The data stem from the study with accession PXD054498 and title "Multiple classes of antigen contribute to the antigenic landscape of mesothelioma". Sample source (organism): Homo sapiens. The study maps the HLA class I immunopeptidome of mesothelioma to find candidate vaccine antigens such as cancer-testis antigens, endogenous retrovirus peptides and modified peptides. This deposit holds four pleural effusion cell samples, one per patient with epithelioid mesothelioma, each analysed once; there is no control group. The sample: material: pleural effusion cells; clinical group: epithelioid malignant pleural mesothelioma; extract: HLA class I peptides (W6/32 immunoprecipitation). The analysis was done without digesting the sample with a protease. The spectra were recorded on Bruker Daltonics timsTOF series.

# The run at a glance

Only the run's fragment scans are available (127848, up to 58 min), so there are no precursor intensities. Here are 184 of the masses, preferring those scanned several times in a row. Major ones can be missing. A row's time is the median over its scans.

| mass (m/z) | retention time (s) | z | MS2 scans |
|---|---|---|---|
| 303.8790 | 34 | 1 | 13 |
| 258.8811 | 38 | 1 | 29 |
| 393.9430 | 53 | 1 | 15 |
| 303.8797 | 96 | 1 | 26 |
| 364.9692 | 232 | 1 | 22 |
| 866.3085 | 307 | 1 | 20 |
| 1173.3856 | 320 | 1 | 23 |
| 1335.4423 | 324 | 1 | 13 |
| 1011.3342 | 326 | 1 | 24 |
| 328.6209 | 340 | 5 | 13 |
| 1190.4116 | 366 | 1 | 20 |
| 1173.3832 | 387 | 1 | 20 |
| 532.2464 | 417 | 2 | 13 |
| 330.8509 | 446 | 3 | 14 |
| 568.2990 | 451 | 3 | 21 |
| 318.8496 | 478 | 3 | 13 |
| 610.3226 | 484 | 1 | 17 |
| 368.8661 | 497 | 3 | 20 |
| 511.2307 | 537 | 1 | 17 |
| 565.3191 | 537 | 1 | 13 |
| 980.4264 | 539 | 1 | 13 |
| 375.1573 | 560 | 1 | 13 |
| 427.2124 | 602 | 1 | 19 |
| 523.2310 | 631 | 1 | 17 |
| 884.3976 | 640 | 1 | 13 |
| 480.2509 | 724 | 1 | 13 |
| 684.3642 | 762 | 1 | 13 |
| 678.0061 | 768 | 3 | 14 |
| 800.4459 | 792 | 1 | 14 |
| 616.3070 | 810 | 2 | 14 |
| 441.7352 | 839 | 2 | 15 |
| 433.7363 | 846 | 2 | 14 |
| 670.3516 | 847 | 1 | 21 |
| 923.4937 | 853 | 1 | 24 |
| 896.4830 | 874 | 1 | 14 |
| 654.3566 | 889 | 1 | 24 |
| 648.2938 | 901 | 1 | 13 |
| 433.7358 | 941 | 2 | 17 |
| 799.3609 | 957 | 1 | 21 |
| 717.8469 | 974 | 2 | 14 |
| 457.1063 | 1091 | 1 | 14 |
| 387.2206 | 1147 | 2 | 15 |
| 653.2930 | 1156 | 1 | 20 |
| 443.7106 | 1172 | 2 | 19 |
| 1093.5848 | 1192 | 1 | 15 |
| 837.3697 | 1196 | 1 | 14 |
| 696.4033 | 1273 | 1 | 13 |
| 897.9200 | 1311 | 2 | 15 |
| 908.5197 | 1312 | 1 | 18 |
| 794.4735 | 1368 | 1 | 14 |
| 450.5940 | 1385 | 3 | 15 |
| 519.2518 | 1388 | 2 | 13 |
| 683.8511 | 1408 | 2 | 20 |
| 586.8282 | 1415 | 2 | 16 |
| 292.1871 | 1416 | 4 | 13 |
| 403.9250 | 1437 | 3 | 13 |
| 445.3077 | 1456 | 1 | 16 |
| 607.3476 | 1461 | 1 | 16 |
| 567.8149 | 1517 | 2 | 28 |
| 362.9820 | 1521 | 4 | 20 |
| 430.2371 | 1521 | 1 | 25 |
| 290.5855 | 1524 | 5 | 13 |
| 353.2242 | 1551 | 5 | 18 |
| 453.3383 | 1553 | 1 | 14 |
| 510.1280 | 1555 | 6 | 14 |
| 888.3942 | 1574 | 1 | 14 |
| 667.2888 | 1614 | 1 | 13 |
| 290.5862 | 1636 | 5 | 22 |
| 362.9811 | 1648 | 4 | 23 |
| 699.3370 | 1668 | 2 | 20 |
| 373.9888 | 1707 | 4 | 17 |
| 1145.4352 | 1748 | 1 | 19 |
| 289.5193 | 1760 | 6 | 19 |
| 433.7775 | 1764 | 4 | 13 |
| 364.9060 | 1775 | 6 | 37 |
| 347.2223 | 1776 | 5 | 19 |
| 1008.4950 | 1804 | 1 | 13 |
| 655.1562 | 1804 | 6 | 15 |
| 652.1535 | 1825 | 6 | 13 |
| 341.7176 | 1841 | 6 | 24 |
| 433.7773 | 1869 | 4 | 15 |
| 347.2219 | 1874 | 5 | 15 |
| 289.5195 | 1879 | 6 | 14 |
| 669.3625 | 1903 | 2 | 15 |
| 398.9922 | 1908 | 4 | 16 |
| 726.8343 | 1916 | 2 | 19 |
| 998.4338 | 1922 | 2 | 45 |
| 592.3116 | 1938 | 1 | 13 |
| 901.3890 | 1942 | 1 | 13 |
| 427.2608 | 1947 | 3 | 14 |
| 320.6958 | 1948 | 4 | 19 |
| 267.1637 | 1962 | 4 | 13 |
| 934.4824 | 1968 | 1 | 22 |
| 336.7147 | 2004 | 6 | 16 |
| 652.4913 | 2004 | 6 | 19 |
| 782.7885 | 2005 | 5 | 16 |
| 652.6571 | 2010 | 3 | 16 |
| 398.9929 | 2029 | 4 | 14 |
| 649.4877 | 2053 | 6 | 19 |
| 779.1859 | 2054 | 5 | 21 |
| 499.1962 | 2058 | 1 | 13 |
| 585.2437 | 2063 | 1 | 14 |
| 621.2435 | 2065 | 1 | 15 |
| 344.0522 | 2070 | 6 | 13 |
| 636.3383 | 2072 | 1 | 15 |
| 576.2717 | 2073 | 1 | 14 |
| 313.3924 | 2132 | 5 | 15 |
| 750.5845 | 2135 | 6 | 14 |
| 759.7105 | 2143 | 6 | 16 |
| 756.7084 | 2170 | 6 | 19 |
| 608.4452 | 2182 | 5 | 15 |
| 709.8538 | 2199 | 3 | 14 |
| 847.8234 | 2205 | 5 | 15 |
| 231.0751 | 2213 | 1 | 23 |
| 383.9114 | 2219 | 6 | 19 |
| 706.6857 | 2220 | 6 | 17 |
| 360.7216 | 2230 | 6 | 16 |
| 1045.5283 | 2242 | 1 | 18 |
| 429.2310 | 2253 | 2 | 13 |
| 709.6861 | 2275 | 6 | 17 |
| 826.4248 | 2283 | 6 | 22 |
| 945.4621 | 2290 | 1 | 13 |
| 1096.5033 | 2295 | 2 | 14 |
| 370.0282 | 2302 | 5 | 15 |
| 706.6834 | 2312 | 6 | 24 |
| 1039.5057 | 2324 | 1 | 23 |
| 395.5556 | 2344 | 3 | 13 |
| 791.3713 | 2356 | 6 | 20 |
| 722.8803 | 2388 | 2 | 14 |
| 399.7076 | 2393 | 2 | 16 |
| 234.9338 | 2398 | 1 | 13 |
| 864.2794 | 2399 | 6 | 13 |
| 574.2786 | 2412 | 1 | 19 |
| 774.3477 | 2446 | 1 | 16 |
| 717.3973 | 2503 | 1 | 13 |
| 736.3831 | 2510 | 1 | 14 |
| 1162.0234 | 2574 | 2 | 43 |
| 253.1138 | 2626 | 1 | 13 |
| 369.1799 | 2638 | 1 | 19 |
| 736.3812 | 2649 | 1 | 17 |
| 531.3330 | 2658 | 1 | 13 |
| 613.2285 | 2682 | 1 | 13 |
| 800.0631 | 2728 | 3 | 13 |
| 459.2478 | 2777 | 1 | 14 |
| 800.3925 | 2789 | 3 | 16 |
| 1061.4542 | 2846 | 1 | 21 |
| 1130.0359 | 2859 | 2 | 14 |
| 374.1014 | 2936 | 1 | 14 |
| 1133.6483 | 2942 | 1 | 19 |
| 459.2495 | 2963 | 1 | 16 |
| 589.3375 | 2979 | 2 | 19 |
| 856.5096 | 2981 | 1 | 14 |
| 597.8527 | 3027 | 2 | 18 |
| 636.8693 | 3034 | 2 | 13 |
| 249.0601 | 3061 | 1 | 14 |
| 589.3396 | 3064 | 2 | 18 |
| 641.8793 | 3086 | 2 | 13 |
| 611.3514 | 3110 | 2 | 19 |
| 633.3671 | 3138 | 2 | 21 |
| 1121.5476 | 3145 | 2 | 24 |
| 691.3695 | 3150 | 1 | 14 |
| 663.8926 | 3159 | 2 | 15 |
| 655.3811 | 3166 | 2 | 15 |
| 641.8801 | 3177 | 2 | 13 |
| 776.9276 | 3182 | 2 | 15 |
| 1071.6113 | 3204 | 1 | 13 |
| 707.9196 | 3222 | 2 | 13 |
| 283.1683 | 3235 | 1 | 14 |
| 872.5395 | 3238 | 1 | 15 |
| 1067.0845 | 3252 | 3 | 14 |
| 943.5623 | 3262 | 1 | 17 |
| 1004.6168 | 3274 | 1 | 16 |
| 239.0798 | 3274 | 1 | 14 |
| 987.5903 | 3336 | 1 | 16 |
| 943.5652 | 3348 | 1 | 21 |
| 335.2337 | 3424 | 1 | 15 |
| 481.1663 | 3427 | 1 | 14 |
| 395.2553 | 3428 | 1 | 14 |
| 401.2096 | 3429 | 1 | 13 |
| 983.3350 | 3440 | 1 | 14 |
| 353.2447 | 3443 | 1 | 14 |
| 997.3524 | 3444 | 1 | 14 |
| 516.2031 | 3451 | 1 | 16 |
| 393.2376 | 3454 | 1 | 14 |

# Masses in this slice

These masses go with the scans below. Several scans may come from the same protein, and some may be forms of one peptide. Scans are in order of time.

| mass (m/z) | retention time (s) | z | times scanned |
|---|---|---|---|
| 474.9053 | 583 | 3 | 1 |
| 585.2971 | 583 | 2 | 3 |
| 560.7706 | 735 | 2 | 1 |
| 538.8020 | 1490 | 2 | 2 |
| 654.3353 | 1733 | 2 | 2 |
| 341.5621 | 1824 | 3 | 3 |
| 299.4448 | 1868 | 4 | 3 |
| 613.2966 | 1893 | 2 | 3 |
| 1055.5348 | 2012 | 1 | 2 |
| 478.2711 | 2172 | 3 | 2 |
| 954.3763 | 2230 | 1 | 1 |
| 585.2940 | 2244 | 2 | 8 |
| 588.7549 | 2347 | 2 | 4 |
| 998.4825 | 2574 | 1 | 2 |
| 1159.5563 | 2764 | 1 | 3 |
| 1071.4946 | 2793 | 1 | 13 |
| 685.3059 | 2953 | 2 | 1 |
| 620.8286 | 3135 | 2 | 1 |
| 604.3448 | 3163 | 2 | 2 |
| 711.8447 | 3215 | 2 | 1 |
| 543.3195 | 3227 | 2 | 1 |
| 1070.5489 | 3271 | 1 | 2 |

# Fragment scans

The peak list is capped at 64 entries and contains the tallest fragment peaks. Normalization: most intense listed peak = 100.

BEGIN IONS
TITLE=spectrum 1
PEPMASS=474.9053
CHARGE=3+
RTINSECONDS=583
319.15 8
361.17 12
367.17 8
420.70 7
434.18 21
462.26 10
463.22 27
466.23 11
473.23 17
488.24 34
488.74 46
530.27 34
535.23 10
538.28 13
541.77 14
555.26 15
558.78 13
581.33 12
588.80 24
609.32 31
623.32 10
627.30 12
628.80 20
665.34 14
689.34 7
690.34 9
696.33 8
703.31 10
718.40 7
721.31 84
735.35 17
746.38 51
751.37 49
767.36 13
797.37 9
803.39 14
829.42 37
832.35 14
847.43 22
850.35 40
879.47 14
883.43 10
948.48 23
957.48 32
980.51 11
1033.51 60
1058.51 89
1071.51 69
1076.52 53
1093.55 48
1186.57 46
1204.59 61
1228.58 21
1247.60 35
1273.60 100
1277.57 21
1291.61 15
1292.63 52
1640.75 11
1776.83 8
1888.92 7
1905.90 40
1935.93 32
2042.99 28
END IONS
Call: APRHFHTQTQSL
Reliability: good
Runners-up: -
Assigned peaks: 462.26: b4, 609.32: b5, 746.38: b6, 847.43: b7, 488.24: b8 2+, 1076.52: b9, 1204.59: b10, 1291.61: b11, 797.37: y7-NH3, 829.42: b7-H2O, 957.48: b8-H2O, 1058.51: b9-H2O, 530.27: b9-NH3 2+, 1186.57: b10-H2O, 1273.60: b11-H2O, 581.33: a5, 367.17: int. HTQ, 538.28: int. PRHF

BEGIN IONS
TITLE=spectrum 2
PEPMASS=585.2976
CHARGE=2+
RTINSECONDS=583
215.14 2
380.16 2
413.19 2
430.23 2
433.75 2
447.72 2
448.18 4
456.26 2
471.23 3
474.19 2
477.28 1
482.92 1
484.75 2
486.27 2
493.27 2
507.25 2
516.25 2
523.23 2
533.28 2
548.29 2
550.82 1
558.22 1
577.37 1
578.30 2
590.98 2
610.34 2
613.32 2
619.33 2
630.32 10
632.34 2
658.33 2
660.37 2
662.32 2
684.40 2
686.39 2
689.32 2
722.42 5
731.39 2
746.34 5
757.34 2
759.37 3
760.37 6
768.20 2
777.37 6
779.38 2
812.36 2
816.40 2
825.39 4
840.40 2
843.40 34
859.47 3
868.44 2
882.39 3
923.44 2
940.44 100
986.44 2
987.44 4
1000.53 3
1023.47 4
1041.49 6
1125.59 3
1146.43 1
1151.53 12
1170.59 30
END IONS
Call: KTPPGLQHEY
Reliability: firm
Runners-up: -
Assigned peaks: 448.18: y3, 689.32: y5, 746.34: y6, 843.40: y7, 940.44: y8, 1041.49: y9, 722.42: b7, 859.47: b8, 430.23: b8 2+, 558.22: y4-H2O, 825.39: y7-H2O, 413.19: y7-H2O 2+, 923.44: y8-NH3, 1023.47: y9-H2O, 493.27: int. PPGLQ, 533.28: int. PGLQH, 662.32: int. PGLQHE

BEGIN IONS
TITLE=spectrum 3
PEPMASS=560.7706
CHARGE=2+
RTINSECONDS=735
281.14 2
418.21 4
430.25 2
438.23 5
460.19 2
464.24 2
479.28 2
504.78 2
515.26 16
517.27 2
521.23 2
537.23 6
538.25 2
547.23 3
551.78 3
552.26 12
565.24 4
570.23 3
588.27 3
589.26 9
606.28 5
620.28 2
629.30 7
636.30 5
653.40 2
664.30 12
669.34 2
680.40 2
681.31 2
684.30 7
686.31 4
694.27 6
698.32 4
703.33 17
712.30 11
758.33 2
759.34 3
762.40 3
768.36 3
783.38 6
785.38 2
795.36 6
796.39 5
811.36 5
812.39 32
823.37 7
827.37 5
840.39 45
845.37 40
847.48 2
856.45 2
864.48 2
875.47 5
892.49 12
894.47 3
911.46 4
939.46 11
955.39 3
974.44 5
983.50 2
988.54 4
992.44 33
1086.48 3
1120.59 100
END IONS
Call: KFSENPHVY
Reliability: firm
Runners-up: -
Assigned peaks: 281.14: y2, 418.21: y3, 515.26: y4, 629.30: y5, 758.33: y6, 845.37: y7, 992.44: y8, 606.28: b5, 703.33: b6, 840.39: b7, 939.46: b8, 827.37: y7-H2O, 974.44: y8-H2O, 588.27: b5-H2O, 589.26: b5-NH3, 686.31: b6-NH3, 823.37: b7-NH3, 812.39: a7, 911.46: a8, 551.78: precursor-H2O 2+, 552.26: precursor-NH3 2+

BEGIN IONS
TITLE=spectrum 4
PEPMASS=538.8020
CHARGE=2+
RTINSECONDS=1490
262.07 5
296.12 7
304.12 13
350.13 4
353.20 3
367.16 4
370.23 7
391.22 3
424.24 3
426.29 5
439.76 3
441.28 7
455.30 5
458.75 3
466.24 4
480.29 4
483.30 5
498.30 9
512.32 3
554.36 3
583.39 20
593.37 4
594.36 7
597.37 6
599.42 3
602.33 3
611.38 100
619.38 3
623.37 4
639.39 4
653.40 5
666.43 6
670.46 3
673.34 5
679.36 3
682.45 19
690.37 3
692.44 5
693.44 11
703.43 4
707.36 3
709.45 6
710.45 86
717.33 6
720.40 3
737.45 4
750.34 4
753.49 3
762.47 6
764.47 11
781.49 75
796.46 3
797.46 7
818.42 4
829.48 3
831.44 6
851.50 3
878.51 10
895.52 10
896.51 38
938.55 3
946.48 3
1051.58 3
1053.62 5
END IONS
Call: KQLAGLVANY
Reliability: firm
Runners-up: -
Assigned peaks: 296.12: y2, 367.16: y3, 707.36: y7, 441.28: b4, 498.30: b5, 611.38: b6, 710.45: b7, 781.49: b8, 895.52: b9, 350.13: y3-NH3, 424.24: b4-NH3, 480.29: b5-H2O, 593.37: b6-H2O, 594.36: b6-NH3, 692.44: b7-H2O, 764.47: b8-NH3, 878.51: b9-NH3, 583.39: a6, 682.45: a7, 753.49: a8

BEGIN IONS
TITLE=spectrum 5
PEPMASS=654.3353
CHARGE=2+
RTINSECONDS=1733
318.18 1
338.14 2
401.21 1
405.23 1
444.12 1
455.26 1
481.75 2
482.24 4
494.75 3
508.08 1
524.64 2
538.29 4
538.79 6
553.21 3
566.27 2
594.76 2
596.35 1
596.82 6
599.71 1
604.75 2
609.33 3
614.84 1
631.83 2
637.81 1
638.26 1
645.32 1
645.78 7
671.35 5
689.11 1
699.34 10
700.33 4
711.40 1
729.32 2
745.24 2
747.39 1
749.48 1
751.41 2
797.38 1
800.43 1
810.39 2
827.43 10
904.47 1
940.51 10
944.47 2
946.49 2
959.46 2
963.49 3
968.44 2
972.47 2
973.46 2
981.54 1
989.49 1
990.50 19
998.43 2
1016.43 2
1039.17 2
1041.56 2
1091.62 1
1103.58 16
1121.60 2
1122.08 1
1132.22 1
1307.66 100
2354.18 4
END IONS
Call: DEQRAVKYLW
Reliability: firm
Runners-up: -
Assigned peaks: 318.18: y2, 609.33: y4, 596.82: y9 2+, 699.34: b6, 827.43: b7, 990.50: b8, 1103.58: b9, 810.39: b7-NH3, 972.47: b8-H2O, 973.46: b8-NH3, 671.35: a6, 645.32: precursor-H2O 2+, 1307.66: precursor, 700.33: b6 isotope

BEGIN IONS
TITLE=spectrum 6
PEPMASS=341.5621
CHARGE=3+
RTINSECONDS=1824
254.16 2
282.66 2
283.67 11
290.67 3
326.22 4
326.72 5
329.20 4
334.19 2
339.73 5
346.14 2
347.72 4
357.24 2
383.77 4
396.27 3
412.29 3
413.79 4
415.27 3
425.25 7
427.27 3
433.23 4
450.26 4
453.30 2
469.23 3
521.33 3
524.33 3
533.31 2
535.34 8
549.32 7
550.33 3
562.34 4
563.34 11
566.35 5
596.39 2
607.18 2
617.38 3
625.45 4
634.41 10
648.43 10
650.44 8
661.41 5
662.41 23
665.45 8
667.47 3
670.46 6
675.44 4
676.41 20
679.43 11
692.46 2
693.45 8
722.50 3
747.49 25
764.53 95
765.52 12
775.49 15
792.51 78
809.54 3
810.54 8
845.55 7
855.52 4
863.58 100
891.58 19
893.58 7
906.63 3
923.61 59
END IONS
Call: VPRGRLLVL
Reliability: firm
Runners-up: -
Assigned peaks: 670.46: y6, 413.79: y7 2+, 923.61: y8, 566.35: b5, 283.67: b5 2+, 679.43: b6, 792.51: b7, 891.58: b8, 809.54: y7-NH3, 549.32: b5-NH3, 661.41: b6-H2O, 662.41: b6-NH3, 775.49: b7-NH3, 764.53: a7, 863.58: a8, 693.45: int. PRGRLL, 550.33: b5-NH3 isotope

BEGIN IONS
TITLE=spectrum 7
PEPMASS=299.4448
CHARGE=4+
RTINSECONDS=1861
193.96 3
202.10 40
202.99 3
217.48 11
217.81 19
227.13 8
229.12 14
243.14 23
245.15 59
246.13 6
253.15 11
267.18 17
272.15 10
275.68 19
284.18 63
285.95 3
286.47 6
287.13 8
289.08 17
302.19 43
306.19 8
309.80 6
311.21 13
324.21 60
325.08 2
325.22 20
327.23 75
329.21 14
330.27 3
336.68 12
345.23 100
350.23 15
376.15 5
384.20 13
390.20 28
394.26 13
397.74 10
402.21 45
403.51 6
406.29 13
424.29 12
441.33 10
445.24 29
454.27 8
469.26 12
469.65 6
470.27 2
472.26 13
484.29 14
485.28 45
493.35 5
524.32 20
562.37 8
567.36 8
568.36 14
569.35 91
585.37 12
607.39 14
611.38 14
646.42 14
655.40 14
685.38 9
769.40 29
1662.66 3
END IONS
Call: unknown

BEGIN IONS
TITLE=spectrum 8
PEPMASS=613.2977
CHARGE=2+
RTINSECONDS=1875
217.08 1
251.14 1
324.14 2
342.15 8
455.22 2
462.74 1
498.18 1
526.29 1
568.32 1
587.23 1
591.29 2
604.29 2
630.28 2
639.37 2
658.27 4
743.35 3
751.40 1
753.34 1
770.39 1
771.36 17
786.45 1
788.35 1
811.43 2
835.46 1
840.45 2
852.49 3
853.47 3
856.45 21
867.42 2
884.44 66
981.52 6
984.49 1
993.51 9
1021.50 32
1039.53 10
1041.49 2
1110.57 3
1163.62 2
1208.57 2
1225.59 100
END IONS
Call: DEEGRALLHW
Reliability: firm
Runners-up: -
Assigned peaks: 342.15: y2, 568.32: y4, 639.37: y5, 852.49: y7, 981.52: y8, 1110.57: y9, 587.23: b5, 658.27: b6, 771.36: b7, 884.44: b8, 1021.50: b9, 835.46: y7-NH3, 753.34: b7-H2O, 867.42: b8-NH3, 217.08: a2, 630.28: a6, 743.35: a7, 856.45: a8, 993.51: a9, 604.29: precursor-H2O 2+, 1225.59: precursor, 251.14: int. LH

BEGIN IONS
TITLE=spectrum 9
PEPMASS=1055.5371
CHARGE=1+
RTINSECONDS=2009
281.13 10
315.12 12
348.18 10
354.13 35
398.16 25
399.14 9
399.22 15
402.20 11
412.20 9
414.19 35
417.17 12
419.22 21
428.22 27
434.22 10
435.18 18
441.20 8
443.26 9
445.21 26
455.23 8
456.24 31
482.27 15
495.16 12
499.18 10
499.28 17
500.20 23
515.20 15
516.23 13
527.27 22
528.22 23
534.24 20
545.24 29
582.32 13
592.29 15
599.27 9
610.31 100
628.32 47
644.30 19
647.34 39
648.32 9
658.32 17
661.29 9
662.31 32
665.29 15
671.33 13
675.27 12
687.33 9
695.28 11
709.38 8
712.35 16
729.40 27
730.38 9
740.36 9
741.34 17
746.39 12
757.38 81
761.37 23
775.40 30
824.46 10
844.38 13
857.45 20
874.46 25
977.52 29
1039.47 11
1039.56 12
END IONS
Call: IVQDATFVY
Reliability: firm
Runners-up: -
Assigned peaks: 428.22: y3, 456.24: b4, 527.27: b5, 628.32: b6, 775.40: b7, 874.46: b8, 610.31: b6-H2O, 757.38: b7-H2O, 857.45: b8-NH3, 499.28: a5, 315.12: int. QDA, 348.18: int. TFV, 414.19: int. VQDA, 419.22: int. ATFV, 435.18: int. DATF

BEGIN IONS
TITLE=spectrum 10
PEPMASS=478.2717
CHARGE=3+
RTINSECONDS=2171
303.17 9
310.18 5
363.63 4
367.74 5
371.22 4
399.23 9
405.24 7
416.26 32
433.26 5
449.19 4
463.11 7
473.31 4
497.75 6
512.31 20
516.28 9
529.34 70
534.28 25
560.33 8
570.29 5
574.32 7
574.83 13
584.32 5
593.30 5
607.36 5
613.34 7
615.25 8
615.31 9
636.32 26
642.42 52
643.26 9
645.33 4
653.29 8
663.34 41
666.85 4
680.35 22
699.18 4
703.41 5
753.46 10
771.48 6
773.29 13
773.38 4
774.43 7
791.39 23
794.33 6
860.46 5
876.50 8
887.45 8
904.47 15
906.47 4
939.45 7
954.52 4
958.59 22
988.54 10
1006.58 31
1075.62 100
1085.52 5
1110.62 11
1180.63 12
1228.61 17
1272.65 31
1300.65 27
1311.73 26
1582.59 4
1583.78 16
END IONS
Call: KYIEEQLLQRI
Reliability: firm
Runners-up: -
Assigned peaks: 416.26: y3, 529.34: y4, 642.42: y5, 405.24: b3, 534.28: b4, 663.34: b5, 791.39: b6, 904.47: b7, 399.23: y3-NH3, 512.31: y4-NH3, 753.46: y6-NH3, 516.28: b4-H2O, 645.33: b5-H2O, 773.38: b6-H2O, 887.45: b7-NH3

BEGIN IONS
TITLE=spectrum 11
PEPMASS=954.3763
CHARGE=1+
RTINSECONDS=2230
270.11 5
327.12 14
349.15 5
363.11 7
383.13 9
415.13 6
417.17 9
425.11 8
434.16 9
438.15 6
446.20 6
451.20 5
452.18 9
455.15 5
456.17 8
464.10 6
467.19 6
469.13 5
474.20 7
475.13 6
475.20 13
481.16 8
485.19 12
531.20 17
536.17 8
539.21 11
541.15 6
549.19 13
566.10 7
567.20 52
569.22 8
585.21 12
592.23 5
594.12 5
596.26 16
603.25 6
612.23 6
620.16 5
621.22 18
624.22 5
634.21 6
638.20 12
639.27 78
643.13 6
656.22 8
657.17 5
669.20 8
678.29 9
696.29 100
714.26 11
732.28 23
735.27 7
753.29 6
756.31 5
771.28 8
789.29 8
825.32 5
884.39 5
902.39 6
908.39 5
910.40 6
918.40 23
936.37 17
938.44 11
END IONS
Call: EEGPGDFGF
Reliability: firm
Runners-up: -
Assigned peaks: 485.19: y4, 639.27: y6, 696.29: y7, 825.32: y8, 585.21: b6, 732.28: b7, 789.29: b8, 467.19: y4-H2O, 678.29: y7-H2O, 452.18: b5-H2O, 567.20: b6-H2O, 714.26: b7-H2O, 771.28: b8-H2O, 936.37: precursor-H2O, 270.11: int. PGD, 327.12: int. GPGD, 417.17: int. PGDF, 474.20: int. PGDFG

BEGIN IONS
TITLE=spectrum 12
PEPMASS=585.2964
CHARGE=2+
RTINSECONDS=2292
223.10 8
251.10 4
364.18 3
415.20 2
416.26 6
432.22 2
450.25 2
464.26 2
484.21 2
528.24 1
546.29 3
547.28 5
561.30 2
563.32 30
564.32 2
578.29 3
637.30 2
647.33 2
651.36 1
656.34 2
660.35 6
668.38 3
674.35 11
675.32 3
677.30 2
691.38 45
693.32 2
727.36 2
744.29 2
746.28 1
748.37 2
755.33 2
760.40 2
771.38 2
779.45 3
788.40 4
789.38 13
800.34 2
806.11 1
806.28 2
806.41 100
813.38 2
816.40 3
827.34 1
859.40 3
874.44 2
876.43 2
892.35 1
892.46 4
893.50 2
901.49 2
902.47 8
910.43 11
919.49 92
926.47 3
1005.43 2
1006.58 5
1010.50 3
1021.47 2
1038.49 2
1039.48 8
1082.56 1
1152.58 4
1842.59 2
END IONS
Call: SYLDQFRQL
Reliability: firm
Runners-up: -
Assigned peaks: 416.26: y3, 563.32: y4, 691.38: y5, 806.41: y6, 919.49: y7, 1082.56: y8, 251.10: b2, 364.18: b3, 910.43: b7, 1038.49: b8, 546.29: y4-NH3, 674.35: y5-NH3, 788.40: y6-H2O, 789.38: y6-NH3, 901.49: y7-H2O, 902.47: y7-NH3, 1021.47: b8-NH3, 223.10: a2, 1010.50: a8, 564.32: y4 isotope

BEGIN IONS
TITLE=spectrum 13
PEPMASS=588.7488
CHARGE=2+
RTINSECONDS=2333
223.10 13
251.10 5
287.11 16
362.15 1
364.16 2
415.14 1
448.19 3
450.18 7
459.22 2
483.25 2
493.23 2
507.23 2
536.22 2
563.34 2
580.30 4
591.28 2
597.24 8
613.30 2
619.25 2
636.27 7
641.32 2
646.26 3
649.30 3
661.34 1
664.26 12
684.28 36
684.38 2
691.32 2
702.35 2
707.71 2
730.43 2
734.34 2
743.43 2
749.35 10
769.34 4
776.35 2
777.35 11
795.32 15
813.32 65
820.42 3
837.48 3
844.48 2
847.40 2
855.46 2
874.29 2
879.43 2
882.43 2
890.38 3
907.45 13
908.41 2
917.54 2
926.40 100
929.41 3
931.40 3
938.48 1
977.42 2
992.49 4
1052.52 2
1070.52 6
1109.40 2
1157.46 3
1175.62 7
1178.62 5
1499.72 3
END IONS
Call: SYLESFYHM
Reliability: firm
Runners-up: -
Assigned peaks: 287.11: y2, 450.18: y3, 597.24: y4, 684.28: y5, 813.32: y6, 926.40: y7, 251.10: b2, 493.23: b4, 890.38: b7, 795.32: y6-H2O, 908.41: y7-H2O, 536.22: y8-H2O 2+, 223.10: a2, 448.19: int. FYH

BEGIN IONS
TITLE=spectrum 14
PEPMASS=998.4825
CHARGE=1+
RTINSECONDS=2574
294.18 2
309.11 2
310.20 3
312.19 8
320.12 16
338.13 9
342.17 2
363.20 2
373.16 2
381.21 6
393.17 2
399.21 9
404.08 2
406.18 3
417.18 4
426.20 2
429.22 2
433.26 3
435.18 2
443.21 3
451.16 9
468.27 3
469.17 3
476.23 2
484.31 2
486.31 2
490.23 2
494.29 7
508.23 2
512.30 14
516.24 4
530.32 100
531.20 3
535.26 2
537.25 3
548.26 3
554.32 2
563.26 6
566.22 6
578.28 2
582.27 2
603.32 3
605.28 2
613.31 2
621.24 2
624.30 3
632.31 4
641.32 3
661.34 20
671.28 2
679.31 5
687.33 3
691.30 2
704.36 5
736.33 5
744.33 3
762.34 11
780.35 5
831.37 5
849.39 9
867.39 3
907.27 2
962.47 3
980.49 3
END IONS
Call: SYSMPLTSI
Reliability: firm
Runners-up: -
Assigned peaks: 433.26: y4, 530.32: y5, 661.34: y6, 338.13: b3, 469.17: b4, 566.22: b5, 679.31: b6, 780.35: b7, 867.39: b8, 512.30: y5-H2O, 451.16: b4-H2O, 762.34: b7-H2O, 849.39: b8-H2O, 980.49: precursor-H2O, 294.18: int. PLT-H2O, 312.19: int. PLT, 429.22: int. SMPL

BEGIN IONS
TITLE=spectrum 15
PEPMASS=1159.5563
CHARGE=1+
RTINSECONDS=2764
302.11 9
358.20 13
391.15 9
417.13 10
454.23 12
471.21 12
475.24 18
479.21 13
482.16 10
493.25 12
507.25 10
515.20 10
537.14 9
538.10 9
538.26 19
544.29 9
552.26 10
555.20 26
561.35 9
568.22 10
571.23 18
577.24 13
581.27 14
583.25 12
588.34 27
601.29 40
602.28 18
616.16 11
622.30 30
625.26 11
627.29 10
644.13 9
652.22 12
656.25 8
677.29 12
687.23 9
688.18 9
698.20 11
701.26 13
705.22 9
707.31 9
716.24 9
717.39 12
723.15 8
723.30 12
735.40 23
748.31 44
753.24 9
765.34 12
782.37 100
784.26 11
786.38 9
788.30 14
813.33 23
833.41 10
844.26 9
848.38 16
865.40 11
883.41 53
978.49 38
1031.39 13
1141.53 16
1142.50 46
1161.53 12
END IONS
Call: IYTPIFNEY
Reliability: firm
Runners-up: -
Assigned peaks: 782.37: y6, 883.41: y7, 588.34: b5, 735.40: b6, 978.49: b8, 765.34: y6-NH3, 865.40: y7-H2O, 358.20: int. PIF, 601.29: int. PIFNE, 602.28: int. PIFNE isotope

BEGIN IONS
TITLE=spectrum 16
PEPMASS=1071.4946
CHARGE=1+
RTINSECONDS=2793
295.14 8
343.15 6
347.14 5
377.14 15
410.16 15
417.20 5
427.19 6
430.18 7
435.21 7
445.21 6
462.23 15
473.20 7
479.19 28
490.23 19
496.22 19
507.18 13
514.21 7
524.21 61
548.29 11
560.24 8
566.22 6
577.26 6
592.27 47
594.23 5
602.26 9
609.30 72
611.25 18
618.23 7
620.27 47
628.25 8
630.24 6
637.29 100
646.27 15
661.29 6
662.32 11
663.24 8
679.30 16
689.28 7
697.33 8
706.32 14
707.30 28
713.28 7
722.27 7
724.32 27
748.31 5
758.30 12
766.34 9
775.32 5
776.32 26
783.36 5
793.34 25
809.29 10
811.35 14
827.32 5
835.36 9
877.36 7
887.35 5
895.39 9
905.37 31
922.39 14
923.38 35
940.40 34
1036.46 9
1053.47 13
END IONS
Call: FFDNISSEL
Reliability: firm
Runners-up: -
Assigned peaks: 435.21: y4, 548.29: y5, 662.32: y6, 295.14: b2, 410.16: b3, 524.21: b4, 637.29: b5, 724.32: b6, 811.35: b7, 940.40: b8, 417.20: y4-H2O, 507.18: b4-NH3, 620.27: b5-NH3, 706.32: b6-H2O, 707.30: b6-NH3, 793.34: b7-H2O, 922.39: b8-H2O, 923.38: b8-NH3, 496.22: a4, 609.30: a5, 783.36: a7, 1053.47: precursor-H2O, 343.15: int. DNI, 377.14: int. FDN, 430.18: int. DNIS, 490.23: int. FDNI

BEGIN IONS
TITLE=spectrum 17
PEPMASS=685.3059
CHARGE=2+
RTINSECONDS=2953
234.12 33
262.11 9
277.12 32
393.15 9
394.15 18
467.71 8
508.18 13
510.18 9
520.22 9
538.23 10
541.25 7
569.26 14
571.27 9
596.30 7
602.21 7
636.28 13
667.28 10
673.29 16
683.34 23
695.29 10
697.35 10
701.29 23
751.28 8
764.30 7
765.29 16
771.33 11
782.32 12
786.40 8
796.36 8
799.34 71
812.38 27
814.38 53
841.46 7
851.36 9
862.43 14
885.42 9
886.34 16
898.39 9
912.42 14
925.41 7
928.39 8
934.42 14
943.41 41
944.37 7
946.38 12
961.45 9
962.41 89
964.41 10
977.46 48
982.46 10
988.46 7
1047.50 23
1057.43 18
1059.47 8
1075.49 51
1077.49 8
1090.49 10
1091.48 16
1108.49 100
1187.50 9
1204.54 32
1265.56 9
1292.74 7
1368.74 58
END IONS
Call: NFMDKYYLEF
Reliability: firm
Runners-up: -
Assigned peaks: 571.27: y4, 862.43: y6, 977.46: y7, 1108.49: y8, 262.11: b2, 393.15: b3, 508.18: b4, 636.28: b5, 799.34: b6, 962.41: b7, 1075.49: b8, 1204.54: b9, 277.12: y2-H2O, 1090.49: y8-H2O, 1091.48: y8-NH3, 782.32: b6-NH3, 944.37: b7-H2O, 1187.50: b9-NH3, 234.12: a2, 934.42: a7, 1047.50: a8, 538.23: int. MDKY, 569.26: int. YYLE

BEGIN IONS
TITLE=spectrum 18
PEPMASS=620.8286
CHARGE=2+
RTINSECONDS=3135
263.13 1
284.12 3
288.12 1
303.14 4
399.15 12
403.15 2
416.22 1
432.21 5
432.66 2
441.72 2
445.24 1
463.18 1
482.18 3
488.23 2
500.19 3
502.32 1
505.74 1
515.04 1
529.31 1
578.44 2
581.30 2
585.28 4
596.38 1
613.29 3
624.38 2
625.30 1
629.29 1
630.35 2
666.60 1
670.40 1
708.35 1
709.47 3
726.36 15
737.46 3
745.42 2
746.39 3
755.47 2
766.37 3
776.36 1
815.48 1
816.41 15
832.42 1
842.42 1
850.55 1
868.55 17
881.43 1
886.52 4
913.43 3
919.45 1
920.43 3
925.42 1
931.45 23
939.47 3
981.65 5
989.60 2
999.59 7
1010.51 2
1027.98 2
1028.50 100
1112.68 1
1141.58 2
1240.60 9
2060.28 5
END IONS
Call: VLPDADTLLHF
Reliability: firm
Runners-up: -
Assigned peaks: 303.14: y2, 416.22: y3, 529.31: y4, 630.35: y5, 816.41: y7, 931.45: y8, 1028.50: y9, 1141.58: y10, 913.43: y8-H2O, 505.74: y9-H2O 2+, 284.12: int. PDA, 288.12: int. ADT, 399.15: int. PDAD, 500.19: int. PDADT

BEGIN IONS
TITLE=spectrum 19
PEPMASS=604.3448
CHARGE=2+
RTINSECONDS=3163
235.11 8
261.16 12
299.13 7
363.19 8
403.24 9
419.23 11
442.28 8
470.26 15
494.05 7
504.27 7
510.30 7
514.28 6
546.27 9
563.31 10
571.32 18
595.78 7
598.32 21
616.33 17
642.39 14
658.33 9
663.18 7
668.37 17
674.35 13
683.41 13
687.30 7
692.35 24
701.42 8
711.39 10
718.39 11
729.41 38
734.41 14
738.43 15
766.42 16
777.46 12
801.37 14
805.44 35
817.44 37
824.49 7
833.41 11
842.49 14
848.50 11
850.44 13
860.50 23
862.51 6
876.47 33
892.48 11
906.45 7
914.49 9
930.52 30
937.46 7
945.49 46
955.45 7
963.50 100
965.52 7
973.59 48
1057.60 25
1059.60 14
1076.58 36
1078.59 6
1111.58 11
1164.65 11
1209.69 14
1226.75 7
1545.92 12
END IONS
Call: AYLSKELASLL
Reliability: firm
Runners-up: -
Assigned peaks: 403.24: y4, 860.50: y8, 973.59: y9, 235.11: b2, 563.31: b5, 692.35: b6, 805.44: b7, 876.47: b8, 963.50: b9, 1076.58: b10, 842.49: y8-H2O, 546.27: b5-NH3, 674.35: b6-H2O, 945.49: b9-H2O

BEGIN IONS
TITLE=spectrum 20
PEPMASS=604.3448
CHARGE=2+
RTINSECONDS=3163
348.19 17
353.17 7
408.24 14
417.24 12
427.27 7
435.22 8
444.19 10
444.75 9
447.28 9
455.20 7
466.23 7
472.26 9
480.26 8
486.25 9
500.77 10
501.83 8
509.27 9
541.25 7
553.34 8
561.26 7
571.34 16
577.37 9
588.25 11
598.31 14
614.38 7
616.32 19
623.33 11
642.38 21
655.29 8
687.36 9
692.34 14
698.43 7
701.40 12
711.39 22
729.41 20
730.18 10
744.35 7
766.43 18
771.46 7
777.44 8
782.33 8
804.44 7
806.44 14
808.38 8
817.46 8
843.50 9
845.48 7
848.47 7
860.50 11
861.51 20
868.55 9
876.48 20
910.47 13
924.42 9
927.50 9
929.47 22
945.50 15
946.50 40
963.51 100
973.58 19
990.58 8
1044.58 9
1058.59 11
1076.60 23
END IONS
Same precursor as scan 19 and at about the same time. Recurring here: scan 19's b8, b9, b10, y8 and y9.
Call: AYLSKELASLL
Reliability: firm
Runners-up: -
Assigned peaks: 860.50: y8, 973.58: y9, 348.19: b3, 435.22: b4, 876.48: b8, 963.51: b9, 1076.60: b10, 945.50: b9-H2O, 1058.59: b10-H2O, 848.47: a8

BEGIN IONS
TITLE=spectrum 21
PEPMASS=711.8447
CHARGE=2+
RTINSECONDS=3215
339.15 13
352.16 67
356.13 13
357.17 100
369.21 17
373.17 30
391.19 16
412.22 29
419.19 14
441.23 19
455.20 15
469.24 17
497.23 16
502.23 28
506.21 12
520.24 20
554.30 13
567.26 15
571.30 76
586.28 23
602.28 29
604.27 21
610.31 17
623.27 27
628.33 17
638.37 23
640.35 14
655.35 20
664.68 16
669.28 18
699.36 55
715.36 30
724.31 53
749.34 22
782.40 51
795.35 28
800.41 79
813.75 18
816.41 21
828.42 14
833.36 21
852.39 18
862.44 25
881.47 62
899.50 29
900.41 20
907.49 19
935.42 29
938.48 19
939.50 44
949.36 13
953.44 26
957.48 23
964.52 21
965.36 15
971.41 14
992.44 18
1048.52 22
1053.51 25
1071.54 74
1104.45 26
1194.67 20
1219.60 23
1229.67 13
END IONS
Call: NEIITGATVGDFW
Reliability: firm
Runners-up: -
Assigned peaks: 352.16: y2, 623.27: y5, 724.31: y6, 795.35: y7, 852.39: y8, 953.44: y9, 357.17: b3, 571.30: b5, 628.33: b6, 699.36: b7, 800.41: b8, 899.50: b9, 1071.54: b11, 506.21: y4-H2O, 935.42: y9-H2O, 1048.52: y10-H2O, 339.15: b3-H2O, 554.30: b5-NH3, 610.31: b6-H2O, 782.40: b8-H2O, 881.47: b9-H2O, 938.48: b10-H2O, 939.50: b10-NH3, 1053.51: b11-H2O, 373.17: int. TVGD, 419.19: int. VGDF

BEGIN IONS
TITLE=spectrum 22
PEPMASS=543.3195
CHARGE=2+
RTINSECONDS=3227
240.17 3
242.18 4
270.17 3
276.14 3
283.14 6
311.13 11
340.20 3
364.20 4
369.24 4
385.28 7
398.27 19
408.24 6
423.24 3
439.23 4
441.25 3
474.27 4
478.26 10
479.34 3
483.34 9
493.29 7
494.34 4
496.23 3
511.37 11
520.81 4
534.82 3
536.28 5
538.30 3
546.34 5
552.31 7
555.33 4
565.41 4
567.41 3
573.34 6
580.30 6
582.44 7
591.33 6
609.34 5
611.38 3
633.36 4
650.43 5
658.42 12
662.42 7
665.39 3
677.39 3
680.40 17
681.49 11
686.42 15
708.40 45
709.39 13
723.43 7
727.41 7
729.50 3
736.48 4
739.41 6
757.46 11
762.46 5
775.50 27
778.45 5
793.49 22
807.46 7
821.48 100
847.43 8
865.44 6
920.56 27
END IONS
Call: YFLKGVLVF
Reliability: firm
Runners-up: -
Assigned peaks: 662.42: y6, 775.50: y7, 311.13: b2, 552.31: b4, 609.34: b5, 708.40: b6, 821.48: b7, 920.56: b8, 591.33: b5-H2O, 283.14: a2, 680.40: a6, 793.49: a7, 270.17: int. GVL, 369.24: int. GVLV, 398.27: int. LKGV, 709.39: b6 isotope

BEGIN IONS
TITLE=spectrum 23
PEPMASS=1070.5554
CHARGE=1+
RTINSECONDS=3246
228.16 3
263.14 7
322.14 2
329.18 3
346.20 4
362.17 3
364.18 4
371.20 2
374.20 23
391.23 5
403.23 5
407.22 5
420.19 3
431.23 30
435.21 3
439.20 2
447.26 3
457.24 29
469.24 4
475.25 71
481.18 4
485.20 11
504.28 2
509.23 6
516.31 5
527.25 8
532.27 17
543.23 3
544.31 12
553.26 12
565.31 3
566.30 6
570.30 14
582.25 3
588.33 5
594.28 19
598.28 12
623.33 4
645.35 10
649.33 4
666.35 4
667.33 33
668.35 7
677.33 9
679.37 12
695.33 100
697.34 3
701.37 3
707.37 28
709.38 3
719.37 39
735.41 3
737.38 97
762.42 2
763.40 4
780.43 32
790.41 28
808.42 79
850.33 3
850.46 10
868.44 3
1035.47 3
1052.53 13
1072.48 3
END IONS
Call: GYIPIYTPF
Reliability: firm
Runners-up: -
Assigned peaks: 263.14: y2, 364.18: y3, 737.38: y6, 850.46: y7, 431.23: b4, 544.31: b5, 707.37: b6, 808.42: b7, 509.23: y4-H2O, 719.37: y6-H2O, 790.41: b7-H2O, 403.23: a4, 516.31: a5, 679.37: a6, 780.43: a7, 1052.53: precursor-H2O, 362.17: int. YTP, 374.20: int. YIP, 475.25: int. PIYT

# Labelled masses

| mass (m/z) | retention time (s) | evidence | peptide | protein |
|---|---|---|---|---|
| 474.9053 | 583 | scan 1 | APRHFHTQTQSL | DUSP11 |
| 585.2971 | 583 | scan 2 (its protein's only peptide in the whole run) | KTPPGLQHEY | NUP58 (rests on one peptide) |
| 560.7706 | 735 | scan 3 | KFSENPHVY | DUSP11 |
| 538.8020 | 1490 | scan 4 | KQLAGLVANY | NAGLU |
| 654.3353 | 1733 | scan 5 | DEQRAVKYLW | DELE1 |
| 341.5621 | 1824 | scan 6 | VPRGRLLVL | NAGLU |
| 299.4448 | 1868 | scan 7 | unassigned | - |
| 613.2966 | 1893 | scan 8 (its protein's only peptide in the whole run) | DEEGRALLHW | ACBD6 (rests on one peptide) |
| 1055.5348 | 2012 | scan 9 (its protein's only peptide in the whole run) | IVQDATFVY | CES4A (rests on one peptide) |
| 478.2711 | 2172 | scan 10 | KYIEEQLLQRI | ARL2BP |
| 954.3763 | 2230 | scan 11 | EEGPGDFGF | DELE1 |
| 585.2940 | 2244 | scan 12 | SYLDQFRQL | WASHC4 |
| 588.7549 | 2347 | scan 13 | SYLESFYHM | ERAP2 |
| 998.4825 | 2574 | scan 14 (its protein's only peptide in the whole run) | SYSMPLTSI | RNF220 (rests on one peptide) |
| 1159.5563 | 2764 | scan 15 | IYTPIFNEY | ARL2BP |
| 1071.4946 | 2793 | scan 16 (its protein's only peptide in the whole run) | FFDNISSEL | LSM14B (rests on one peptide) |
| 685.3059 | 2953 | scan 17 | NFMDKYYLEF | ARL2BP |
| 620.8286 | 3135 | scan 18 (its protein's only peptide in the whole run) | VLPDADTLLHF | APC (rests on one peptide) |
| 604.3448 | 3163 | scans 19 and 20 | AYLSKELASLL | NAGLU |
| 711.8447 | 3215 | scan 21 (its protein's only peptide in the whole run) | NEIITGATVGDFW | KDM3A (rests on one peptide) |
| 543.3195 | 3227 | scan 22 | YFLKGVLVF | SARS1 |
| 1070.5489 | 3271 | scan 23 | GYIPIYTPF | SARS1 |

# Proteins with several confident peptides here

- Scans 1 and 3: 2 peptides of RNA/RNP complex-1-interacting phosphatase (DUSP11, O75319). These scans cover residues 249-260 and 266-274 of its 330 residues.
- Scans 4, 6, 19 and 20: 3 peptides of Alpha-N-acetylglucosaminidase (NAGLU, P54802). These scans cover residues 373-381, 582-592 and 661-670 of its 743 residues.
- Scans 5 and 11: 2 peptides of DAP3-binding cell death enhancer 1 (DELE1, Q14154). These scans cover residues 189-197 and 368-377 of its 515 residues.
- Scans 10, 15 and 17: 3 peptides of ADP-ribosylation factor-like protein 2-binding protein (ARL2BP, Q9Y2Y0). These scans cover residues 43-52, 61-69 and 75-85 of its 163 residues.
- Scans 22 and 23: 2 peptides of Serine--tRNA ligase, cytoplasmic (SARS1, P49591). These scans cover residues 194-202 and 219-227 of its 514 residues.